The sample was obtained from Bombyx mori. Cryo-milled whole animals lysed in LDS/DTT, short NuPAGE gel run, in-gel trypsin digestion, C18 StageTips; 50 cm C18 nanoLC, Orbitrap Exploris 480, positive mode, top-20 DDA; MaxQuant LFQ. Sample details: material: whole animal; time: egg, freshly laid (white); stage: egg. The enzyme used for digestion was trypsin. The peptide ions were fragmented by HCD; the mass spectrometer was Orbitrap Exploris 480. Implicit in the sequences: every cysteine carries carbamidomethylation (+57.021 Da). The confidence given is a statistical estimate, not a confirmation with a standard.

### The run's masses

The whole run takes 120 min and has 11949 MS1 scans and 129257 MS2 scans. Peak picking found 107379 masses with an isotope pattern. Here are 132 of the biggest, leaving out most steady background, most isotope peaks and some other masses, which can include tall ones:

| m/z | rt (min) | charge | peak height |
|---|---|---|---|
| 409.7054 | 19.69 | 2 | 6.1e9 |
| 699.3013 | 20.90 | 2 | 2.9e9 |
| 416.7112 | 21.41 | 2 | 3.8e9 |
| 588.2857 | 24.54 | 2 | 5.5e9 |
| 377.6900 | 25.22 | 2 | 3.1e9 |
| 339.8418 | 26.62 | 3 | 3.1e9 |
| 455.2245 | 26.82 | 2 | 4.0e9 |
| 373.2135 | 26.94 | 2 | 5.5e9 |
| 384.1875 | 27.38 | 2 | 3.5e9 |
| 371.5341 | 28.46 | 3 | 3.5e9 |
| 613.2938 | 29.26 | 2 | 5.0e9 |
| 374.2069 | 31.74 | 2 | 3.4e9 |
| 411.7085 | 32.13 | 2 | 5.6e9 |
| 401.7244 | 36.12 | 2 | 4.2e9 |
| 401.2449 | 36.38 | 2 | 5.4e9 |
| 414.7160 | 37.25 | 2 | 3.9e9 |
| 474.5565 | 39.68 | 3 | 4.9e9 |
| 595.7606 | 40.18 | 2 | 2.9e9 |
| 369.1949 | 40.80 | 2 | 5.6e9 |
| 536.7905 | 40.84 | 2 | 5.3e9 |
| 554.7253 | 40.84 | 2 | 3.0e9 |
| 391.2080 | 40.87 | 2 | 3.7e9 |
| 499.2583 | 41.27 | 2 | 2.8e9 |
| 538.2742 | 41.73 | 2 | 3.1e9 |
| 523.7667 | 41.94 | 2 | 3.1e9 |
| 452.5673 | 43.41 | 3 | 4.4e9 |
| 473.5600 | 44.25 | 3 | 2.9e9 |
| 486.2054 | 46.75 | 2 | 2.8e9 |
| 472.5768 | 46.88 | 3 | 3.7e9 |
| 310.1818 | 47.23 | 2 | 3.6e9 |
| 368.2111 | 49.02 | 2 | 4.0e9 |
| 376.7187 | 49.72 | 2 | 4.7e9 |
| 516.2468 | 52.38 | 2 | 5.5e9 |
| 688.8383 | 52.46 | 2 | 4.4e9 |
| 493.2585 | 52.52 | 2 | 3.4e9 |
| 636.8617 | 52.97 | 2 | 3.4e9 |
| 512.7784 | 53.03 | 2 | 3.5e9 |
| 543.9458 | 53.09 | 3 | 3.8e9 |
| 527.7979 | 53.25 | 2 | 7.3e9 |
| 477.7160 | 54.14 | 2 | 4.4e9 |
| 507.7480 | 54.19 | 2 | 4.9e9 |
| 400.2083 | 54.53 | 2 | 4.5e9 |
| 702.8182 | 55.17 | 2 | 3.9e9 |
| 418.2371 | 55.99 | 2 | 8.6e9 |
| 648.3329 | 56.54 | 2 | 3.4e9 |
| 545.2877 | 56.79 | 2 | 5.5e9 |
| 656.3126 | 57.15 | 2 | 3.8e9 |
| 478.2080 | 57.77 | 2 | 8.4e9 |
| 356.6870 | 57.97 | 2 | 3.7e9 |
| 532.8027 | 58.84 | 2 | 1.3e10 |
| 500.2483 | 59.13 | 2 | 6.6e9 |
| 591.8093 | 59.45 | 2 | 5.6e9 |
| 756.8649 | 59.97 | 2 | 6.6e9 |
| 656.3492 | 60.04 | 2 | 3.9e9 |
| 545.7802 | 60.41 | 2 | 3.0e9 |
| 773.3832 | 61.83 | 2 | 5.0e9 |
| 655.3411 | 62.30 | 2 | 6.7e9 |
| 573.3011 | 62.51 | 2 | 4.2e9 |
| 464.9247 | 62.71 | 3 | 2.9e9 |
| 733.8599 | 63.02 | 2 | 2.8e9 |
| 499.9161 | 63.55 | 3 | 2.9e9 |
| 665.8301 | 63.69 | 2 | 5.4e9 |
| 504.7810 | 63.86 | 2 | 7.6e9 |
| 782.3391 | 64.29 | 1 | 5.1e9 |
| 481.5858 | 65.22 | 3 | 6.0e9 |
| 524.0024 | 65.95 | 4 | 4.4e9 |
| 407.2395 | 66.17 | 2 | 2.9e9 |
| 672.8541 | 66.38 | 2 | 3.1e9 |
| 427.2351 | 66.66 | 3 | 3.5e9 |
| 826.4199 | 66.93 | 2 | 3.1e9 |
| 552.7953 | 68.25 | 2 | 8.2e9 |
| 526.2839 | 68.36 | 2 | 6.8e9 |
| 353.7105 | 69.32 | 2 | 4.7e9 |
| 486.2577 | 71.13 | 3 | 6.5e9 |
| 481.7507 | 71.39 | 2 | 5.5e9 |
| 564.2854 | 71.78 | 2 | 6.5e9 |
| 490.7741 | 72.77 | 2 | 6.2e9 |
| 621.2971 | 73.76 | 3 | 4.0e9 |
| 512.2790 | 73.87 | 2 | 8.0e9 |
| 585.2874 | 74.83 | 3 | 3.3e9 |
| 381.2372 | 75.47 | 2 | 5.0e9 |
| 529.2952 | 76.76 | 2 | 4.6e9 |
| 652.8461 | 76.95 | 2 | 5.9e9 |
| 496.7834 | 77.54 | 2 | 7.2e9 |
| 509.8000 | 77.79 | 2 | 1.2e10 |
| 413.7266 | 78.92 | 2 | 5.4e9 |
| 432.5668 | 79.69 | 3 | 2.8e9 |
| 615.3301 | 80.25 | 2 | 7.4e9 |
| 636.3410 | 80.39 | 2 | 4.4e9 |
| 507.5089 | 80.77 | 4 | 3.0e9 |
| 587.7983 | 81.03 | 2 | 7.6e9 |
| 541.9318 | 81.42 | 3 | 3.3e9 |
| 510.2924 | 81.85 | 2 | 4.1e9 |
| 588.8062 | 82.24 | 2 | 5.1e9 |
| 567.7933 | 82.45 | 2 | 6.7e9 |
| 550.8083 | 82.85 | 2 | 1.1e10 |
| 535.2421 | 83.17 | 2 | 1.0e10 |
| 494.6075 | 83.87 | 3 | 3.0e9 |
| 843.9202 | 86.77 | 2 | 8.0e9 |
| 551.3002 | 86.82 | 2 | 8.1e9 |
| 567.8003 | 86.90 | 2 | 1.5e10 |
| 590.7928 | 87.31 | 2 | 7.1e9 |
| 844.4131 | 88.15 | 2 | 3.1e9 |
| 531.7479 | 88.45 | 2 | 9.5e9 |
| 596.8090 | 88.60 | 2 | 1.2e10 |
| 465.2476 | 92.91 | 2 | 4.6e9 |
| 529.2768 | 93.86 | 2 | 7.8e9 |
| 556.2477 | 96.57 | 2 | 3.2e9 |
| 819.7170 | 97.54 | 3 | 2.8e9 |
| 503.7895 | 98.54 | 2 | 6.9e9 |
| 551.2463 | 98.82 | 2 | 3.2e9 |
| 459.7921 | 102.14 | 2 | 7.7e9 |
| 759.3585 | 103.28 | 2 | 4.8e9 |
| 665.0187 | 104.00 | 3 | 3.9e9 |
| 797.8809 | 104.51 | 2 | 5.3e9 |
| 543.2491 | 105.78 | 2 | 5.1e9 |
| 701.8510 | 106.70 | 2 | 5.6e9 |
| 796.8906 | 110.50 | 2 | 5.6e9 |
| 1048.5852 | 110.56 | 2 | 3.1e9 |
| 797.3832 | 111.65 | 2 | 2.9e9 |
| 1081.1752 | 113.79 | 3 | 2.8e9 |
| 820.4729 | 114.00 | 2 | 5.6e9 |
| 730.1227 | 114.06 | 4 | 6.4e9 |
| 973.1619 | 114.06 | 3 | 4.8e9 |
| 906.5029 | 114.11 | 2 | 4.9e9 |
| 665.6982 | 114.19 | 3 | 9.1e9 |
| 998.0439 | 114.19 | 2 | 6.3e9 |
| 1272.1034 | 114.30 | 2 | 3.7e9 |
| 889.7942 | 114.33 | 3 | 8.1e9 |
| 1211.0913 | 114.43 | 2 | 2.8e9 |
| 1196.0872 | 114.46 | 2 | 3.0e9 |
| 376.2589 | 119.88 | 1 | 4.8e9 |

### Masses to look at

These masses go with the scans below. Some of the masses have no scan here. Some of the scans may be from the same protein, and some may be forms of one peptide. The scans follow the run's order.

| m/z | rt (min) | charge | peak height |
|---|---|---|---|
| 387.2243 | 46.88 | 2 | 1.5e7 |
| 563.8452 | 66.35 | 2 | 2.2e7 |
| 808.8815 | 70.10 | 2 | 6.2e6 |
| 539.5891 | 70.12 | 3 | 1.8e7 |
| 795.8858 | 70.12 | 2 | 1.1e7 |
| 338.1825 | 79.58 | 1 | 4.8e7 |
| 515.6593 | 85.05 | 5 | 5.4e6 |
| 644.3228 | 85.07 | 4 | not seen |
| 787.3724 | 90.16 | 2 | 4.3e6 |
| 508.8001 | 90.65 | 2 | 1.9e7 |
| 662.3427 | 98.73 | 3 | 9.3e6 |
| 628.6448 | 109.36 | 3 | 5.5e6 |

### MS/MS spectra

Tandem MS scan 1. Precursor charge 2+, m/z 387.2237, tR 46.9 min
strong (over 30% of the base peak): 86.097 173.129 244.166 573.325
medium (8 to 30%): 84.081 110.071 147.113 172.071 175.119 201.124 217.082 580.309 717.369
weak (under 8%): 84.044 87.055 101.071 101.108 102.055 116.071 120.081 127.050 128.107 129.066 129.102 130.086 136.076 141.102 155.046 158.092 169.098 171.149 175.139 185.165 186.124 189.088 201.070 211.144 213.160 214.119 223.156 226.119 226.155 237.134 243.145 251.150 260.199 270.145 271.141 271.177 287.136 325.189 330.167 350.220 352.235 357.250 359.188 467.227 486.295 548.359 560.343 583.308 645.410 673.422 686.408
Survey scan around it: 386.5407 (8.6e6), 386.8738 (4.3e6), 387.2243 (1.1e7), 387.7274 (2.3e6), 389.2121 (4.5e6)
Annotated peaks: 147.113 (y1 +K), 244.166 (y2 +P), 357.250 (y3 +L), 486.295 (y4 +E), 573.325 (y5 +S), 686.408 (y6 +L), 201.124 (b2 +SL), 129.102 (y1-18), 130.086 (y1-17), 226.155 (y2-18), 270.145 (b3-18), 173.129 (a2), 189.088 (internal SE-28), 211.144 (internal LP), 217.082 (internal SE), 330.167 (internal LSE), 84.044 (imm. E-18), 84.081 (imm. K-17), 86.097 (imm. L/I), 101.108 (imm. K), 102.055 (imm. E)
Best match: SLSELPK (0.98)

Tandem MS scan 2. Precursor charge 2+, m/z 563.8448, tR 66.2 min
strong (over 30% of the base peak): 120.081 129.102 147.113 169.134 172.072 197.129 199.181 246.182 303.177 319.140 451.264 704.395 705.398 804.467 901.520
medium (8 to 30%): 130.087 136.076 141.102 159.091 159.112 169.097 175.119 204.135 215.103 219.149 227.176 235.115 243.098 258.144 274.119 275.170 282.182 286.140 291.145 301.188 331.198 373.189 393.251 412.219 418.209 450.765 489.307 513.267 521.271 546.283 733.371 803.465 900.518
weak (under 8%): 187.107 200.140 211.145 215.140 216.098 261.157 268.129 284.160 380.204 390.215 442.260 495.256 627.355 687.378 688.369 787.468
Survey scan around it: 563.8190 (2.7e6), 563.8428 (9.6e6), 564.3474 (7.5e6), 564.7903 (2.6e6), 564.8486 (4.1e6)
Annotated peaks: 147.113 (y1 +K), 275.170 (y2 +Q), 489.307 (y4 +TL), 704.395 (y6 +SQ), 803.465 (y7 +V), 900.518 (y8 +P), 450.765 (y8(2+)), 227.176 (b2 +LL), 129.102 (y1-18), 130.087 (y1-17), 258.144 (y2-17), 199.181 (a2), 284.160 (internal PVS), 412.219 (internal PVSQ), 513.267 (internal PVSQT)
Best match: LLPVSQTLQK (0.99)

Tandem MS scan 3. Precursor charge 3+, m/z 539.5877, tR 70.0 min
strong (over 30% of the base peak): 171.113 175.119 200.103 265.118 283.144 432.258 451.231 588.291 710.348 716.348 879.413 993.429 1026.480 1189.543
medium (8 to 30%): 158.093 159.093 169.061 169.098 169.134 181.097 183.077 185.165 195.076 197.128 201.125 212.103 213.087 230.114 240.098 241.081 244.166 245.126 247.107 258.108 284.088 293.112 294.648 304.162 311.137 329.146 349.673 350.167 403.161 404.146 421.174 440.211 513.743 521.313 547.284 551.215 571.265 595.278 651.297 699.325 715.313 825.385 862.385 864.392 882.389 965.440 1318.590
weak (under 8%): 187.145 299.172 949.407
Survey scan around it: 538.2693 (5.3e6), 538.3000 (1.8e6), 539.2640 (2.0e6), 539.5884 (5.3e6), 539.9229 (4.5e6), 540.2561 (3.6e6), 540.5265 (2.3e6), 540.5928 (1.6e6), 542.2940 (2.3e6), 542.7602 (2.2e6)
Annotated peaks: 175.119 (y1 +R), 304.162 (y2 +E), 451.231 (y3 +F), 588.291 (y4 +H), 294.648 (y4(2+)), 716.348 (y5 +Q), 879.413 (y6 +Y), 440.211 (y6(2+)), 1026.480 (y7 +F), 513.743 (y7(2+)), 1189.543 (y8 +Y), 595.278 (y8(2+)), 1318.590 (y9 +E), 171.113 (b2 +VA), 299.172 (b3 +Q), 158.093 (y1-17), 571.265 (y4-17), 699.325 (y5-17), 349.673 (y5-18(2+)), 350.167 (y5-17(2+)), 862.385 (y6-17), 715.313 (y10-17(2+)), 200.103 (internal AQ), 230.114 (internal QE-28), 240.098 (internal QE-18), 258.108 (internal QE), 265.118 (internal EY-28), 293.112 (internal EY), 311.137 (internal AQE-18), 329.146 (internal AQE), 403.161 (internal QEY-18), 421.174 (internal QEY)
Best match: VAQEYFYQHFER (0.99)

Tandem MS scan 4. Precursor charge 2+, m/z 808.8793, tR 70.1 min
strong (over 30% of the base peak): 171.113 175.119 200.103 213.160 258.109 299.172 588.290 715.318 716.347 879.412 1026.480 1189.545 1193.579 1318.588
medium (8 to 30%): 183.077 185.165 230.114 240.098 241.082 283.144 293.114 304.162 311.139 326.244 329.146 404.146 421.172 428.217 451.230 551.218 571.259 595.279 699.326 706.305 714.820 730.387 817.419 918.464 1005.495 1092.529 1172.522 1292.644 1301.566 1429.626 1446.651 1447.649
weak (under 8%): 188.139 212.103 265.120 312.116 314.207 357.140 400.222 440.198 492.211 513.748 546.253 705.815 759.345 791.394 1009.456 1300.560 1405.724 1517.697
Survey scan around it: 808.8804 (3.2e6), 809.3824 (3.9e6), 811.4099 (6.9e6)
Same neutral mass as scan 3, in a different charge state and at about the same time. The peaks in common include that scan's y4, y5, y6, y7, y7(2+), y8, y8(2+) and y9.
Annotated peaks: 175.119 (y1 +R), 304.162 (y2 +E), 451.230 (y3 +F), 588.290 (y4 +H), 716.347 (y5 +Q), 879.412 (y6 +Y), 1026.480 (y7 +F), 513.748 (y7(2+)), 1189.545 (y8 +Y), 595.279 (y8(2+)), 1318.588 (y9 +E), 1446.651 (y10 +Q), 759.345 (y11(2+) +A), 171.113 (b2 +VA), 299.172 (b3 +Q), 428.217 (b4 +E), 571.259 (y4-17), 699.326 (y5-17), 1009.456 (y7-17), 1172.522 (y8-17), 1301.566 (y9-17), 1429.626 (y10-17), 714.820 (y10-18(2+)), 715.318 (y10-17(2+)), 400.222 (a4), 200.103 (internal AQ), 230.114 (internal QE-28), 240.098 (internal QE-18), 258.109 (internal QE), 265.120 (internal EY-28), 283.144 (internal YF-28), 293.114 (internal EY), 311.139 (internal YF), 329.146 (internal AQE), 421.172 (internal QEY), 492.211 (internal AQEY), 1447.649 (y10 isotope)
Best match: VAQEYFYQHFER (0.99)

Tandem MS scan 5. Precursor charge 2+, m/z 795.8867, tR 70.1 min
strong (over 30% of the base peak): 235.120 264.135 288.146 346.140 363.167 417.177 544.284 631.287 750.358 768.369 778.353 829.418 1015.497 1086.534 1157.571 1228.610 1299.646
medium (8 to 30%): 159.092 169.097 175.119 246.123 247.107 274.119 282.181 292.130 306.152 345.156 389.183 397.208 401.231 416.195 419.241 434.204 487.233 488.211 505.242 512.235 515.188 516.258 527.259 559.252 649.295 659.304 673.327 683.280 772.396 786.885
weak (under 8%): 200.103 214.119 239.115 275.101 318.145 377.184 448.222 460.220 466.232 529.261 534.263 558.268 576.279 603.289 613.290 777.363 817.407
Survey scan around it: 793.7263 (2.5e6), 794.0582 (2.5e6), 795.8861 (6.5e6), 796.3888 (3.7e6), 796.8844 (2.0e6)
Annotated peaks: 175.119 (y1 +R), 544.284 (y6), 673.327 (y7 +E), 772.396 (y8 +V), 829.418 (y9 +G), 1015.497 (y10 +W), 1086.534 (y11 +A), 1157.571 (y12 +A), 1228.610 (y13 +A), 1299.646 (y14 +A), 292.130 (b2 +QY), 363.167 (b3 +A), 434.204 (b4 +A), 505.242 (b5 +A), 576.279 (b6 +A), 527.259 (y6-17), 274.119 (b2-18), 275.101 (b2-17), 345.156 (b3-18), 346.140 (b3-17), 416.195 (b4-18), 417.177 (b4-17), 487.233 (b5-18), 488.211 (b5-17), 558.268 (b6-18), 559.252 (b6-17), 264.135 (a2), 786.885 (precursor-18(2+)), 214.119 (internal AAA), 377.184 (internal YAAA), 159.092 (imm. W)
Best match: QYAAAAWGVEPGAGSR (0.99)

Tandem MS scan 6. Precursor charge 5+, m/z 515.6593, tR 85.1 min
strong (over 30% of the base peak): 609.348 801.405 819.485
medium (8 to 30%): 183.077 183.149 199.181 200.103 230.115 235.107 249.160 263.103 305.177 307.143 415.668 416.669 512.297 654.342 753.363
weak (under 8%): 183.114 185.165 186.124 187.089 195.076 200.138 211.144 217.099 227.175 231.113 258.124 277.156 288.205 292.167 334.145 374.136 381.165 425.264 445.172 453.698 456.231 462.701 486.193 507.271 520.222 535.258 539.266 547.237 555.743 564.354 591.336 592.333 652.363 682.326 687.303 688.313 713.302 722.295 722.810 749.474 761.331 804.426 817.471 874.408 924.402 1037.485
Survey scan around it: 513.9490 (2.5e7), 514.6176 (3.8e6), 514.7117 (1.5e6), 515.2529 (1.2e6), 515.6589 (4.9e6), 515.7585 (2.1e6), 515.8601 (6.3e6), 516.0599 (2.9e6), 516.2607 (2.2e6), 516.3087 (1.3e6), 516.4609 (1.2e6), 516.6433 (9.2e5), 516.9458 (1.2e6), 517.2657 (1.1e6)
Annotated peaks: 288.205 (y2 +LR), 425.264 (y3 +H), 512.297 (y4 +S), 609.348 (y5 +P), 305.177 (y5(2+)), 819.485 (y7 +PI), 200.103 (b2 +AQ), 591.336 (y5-18), 183.077 (b2-17), 445.172 (b4-17), 520.222 (internal FDAW)
Best match: AQFDAWYAQHDHTAIPIPSHLR (0.90)

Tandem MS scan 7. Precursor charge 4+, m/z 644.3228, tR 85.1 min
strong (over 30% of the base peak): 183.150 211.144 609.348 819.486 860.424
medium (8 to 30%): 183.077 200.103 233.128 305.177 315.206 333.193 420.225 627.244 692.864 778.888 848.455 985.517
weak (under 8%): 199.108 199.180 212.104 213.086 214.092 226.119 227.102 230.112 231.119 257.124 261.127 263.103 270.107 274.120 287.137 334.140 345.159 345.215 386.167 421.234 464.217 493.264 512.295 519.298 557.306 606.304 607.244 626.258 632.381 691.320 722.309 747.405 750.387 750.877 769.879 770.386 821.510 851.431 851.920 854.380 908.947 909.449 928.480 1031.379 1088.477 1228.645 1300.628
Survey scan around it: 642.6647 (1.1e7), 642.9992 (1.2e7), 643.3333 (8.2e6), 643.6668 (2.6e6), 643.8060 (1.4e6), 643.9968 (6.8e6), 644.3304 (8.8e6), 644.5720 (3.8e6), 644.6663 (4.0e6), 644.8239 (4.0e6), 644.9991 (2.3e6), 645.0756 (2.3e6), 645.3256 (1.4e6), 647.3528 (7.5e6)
Same neutral mass as scan 6, at another charge and at about the same time. Shared peaks include scan 6's b2, y4, y5, y5(2+) and y7.
Annotated peaks: 512.295 (y4), 609.348 (y5 +P), 305.177 (y5(2+)), 819.486 (y7 +PI), 747.405 (y13(2+)), 928.480 (y16(2+) +YAQ), 200.103 (b2 +AQ), 183.077 (b2-17), 334.140 (internal FDA)
Best match: AQFDAWYAQHDHTAIPIPSHLR (0.90)

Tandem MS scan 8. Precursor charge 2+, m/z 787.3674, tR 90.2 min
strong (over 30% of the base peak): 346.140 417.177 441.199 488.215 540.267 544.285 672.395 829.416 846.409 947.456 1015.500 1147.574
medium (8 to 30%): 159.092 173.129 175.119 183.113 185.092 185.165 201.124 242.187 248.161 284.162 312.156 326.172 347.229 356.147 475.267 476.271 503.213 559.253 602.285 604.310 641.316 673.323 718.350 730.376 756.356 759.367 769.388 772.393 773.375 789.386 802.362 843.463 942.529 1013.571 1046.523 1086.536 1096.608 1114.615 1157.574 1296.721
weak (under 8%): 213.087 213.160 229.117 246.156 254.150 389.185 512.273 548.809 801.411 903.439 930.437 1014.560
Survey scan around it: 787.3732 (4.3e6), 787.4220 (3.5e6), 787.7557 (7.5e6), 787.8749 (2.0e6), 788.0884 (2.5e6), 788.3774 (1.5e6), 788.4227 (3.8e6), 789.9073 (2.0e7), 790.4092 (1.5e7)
Relative to scan 5, the neutral mass is about 17.04 Da lighter. Shared peaks include scan 5's y1, y6, y7, y8, y9, y10, y11 and y12. Moved by the same mass: scan 5's b5 to 488.215, b6 to 559.253.
Annotated peaks: 175.119 (y1 +R), 544.285 (y6), 673.323 (y7 +E), 772.393 (y8 +V), 829.416 (y9 +G), 1015.500 (y10 +W), 1086.536 (y11 +A), 1157.574 (y12 +A), 346.140 (b3 +(pyro)-QYA), 417.177 (b4 +A), 488.215 (b5 +A), 559.253 (b6 +A), 641.316 (y14-18(2+)), 389.185 (a4), 326.172 (internal VEP), 159.092 (imm. W)
Best match: (pyro)-QYAAAAWGVEPGAGSR (0.90)
Apparently also in the isolation window: VLKPEEFVATVTVTGANETQAR, charge 3, m/z 787.42; its peaks: 213.160 (b2), 246.156 (y2), 475.267 (y4), 604.310 (y5), 718.350 (y6), 789.386 (y7), 843.463 (b7), 846.409 (y8), 942.529 (b8), 947.456 (y9), 1013.571 (b9), 1046.523 (y10), 1114.615 (b10), 1147.574 (y11)

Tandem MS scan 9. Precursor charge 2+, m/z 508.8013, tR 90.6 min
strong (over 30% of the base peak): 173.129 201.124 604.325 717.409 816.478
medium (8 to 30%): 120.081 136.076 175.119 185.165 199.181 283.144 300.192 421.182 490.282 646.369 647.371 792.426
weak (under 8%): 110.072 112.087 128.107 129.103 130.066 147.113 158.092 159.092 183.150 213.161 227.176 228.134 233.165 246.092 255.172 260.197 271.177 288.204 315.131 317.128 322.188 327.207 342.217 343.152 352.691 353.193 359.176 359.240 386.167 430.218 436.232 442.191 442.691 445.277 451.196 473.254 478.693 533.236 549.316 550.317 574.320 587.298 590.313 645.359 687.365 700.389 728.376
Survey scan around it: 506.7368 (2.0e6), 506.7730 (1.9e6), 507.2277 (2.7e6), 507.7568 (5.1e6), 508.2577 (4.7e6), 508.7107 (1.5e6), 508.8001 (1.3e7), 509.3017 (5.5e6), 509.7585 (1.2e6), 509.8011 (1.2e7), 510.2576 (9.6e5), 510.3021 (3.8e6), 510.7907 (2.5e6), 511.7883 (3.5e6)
Annotated peaks: 175.119 (y1 +R), 288.204 (y2 +L), 359.240 (y3 +A), 490.282 (y4 +M), 604.325 (y5 +N), 717.409 (y6 +L), 816.478 (y7 +V), 201.124 (b2 +SL), 300.192 (b3 +V), 158.092 (y1-17), 271.177 (y2-17), 342.217 (y3-17), 473.254 (y4-17), 587.298 (y5-17), 700.389 (y6-17), 173.129 (a2), 185.165 (internal LV-28), 213.161 (internal LV), 228.134 (internal LN), 246.092 (internal NM), 317.128 (internal NMA), 359.176 (internal LNM), 112.087 (imm. R-17)
Best match: SLVLNMALR (0.99)
Apparently also in the isolation window: LIFAENAIK, charge 2, m/z 509.80; its peaks: 147.113 (y1), 227.176 (b2), 260.197 (y2), 445.277 (y4), 574.320 (y5), 645.359 (y6), 792.426 (y7)

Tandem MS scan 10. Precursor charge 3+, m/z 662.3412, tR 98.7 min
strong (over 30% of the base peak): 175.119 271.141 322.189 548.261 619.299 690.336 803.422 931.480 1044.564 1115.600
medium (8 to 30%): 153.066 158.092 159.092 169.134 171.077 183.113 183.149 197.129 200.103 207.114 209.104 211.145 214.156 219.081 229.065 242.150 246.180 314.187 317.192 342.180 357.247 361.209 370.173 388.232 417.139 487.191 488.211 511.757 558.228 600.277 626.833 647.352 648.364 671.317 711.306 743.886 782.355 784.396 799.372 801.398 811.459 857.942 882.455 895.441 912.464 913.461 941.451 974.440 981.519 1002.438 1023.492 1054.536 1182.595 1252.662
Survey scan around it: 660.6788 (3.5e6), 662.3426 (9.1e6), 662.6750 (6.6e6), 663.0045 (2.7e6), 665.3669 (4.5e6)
Annotated peaks: 175.119 (y1 +R), 317.192 (y3 +AA), 388.232 (y4 +A), 548.261 (y5 +C), 619.299 (y6 +A), 690.336 (y7 +A), 803.422 (y8 +L), 931.480 (y9 +Q), 1044.564 (y10 +L), 1115.600 (y11 +A), 1252.662 (y12 +H), 626.833 (y12(2+)), 743.886 (y14(2+) +YA), 801.398 (y15(2+) +D), 857.942 (y16(2+) +L), 271.141 (b3 +AAQ), 941.451 (b9), 1054.536 (b10 +L), 1182.595 (b11 +Q), 158.092 (y1-17), 913.461 (y17-17(2+)), 200.103 (internal AQ), 209.104 (internal AH), 214.156 (internal QL-28), 242.150 (internal QL), 322.189 (internal HAL), 487.191 (internal DYAH)
Best match: AAQLDYAHALQLAACAAAR (0.99)

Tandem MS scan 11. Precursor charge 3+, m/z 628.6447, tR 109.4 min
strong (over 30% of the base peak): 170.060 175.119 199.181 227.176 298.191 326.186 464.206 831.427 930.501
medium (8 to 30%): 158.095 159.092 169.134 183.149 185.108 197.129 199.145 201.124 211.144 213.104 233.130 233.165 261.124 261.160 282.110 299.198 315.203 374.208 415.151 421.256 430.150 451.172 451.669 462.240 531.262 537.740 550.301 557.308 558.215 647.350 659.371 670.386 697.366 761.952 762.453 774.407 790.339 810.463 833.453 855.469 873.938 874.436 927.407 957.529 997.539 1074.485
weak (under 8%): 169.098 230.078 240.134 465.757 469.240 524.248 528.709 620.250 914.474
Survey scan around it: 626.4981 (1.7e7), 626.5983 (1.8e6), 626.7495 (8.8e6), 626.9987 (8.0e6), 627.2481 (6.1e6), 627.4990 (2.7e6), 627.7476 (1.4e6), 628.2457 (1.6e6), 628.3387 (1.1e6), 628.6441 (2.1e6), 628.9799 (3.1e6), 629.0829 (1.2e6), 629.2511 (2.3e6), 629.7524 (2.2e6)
Annotated peaks: 175.119 (y1 +R), 421.256 (y3 +VF), 550.301 (y4 +E), 697.366 (y5 +F), 810.463 (y6 +L), 957.529 (y7 +F), 873.938 (y14(2+)), 927.407 (b8), 464.206 (b8(2+)), 1074.485 (b9 +F), 537.740 (b9(2+)), 158.095 (y1-17), 874.436 (y14(2+) isotope)
Best match: HGGRQEFDFLFEVFR (0.99)

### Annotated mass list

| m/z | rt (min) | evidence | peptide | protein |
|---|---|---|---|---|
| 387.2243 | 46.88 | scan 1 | SLSELPK | Uncharacterized protein (A0A8R2C9S3) |
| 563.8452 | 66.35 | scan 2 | LLPVSQTLQK | Uncharacterized protein (A0A8R2C9S3) |
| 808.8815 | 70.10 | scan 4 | VAQEYFYQHFER | Uncharacterized protein (A0A8R2C9S3) |
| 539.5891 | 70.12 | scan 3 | VAQEYFYQHFER | Uncharacterized protein (A0A8R2C9S3) |
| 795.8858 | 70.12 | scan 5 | QYAAAAWGVEPGAGSR | Uncharacterized protein (A0A8R2C9S3) |
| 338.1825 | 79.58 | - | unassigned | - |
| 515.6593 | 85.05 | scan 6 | AQFDAWYAQHDHTAIPIPSHLR | Uncharacterized protein (A0A8R2C9S3) |
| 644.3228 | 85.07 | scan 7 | AQFDAWYAQHDHTAIPIPSHLR | Uncharacterized protein (A0A8R2C9S3) |
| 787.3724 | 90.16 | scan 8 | (pyro)-QYAAAAWGVEPGAGSR | Uncharacterized protein (A0A8R2C9S3) |
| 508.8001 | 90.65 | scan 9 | SLVLNMALR | Uncharacterized protein (A0A8R2C9S3) |
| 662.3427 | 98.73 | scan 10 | AAQLDYAHALQLAACAAAR | Uncharacterized protein (A0A8R2C9S3) |
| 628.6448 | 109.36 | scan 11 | HGGRQEFDFLFEVFR | Uncharacterized protein (A0A8R2C9S3) |

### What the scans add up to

- Scans 1, 2, 3, 4, 5, 6, 7, 8, 9, 10 and 11: 8 peptides of Uncharacterized protein (A0A8R2C9S3). These scans cover residues 763-781, 862-907, 938-972 and 1016-1025 of its 1095 residues.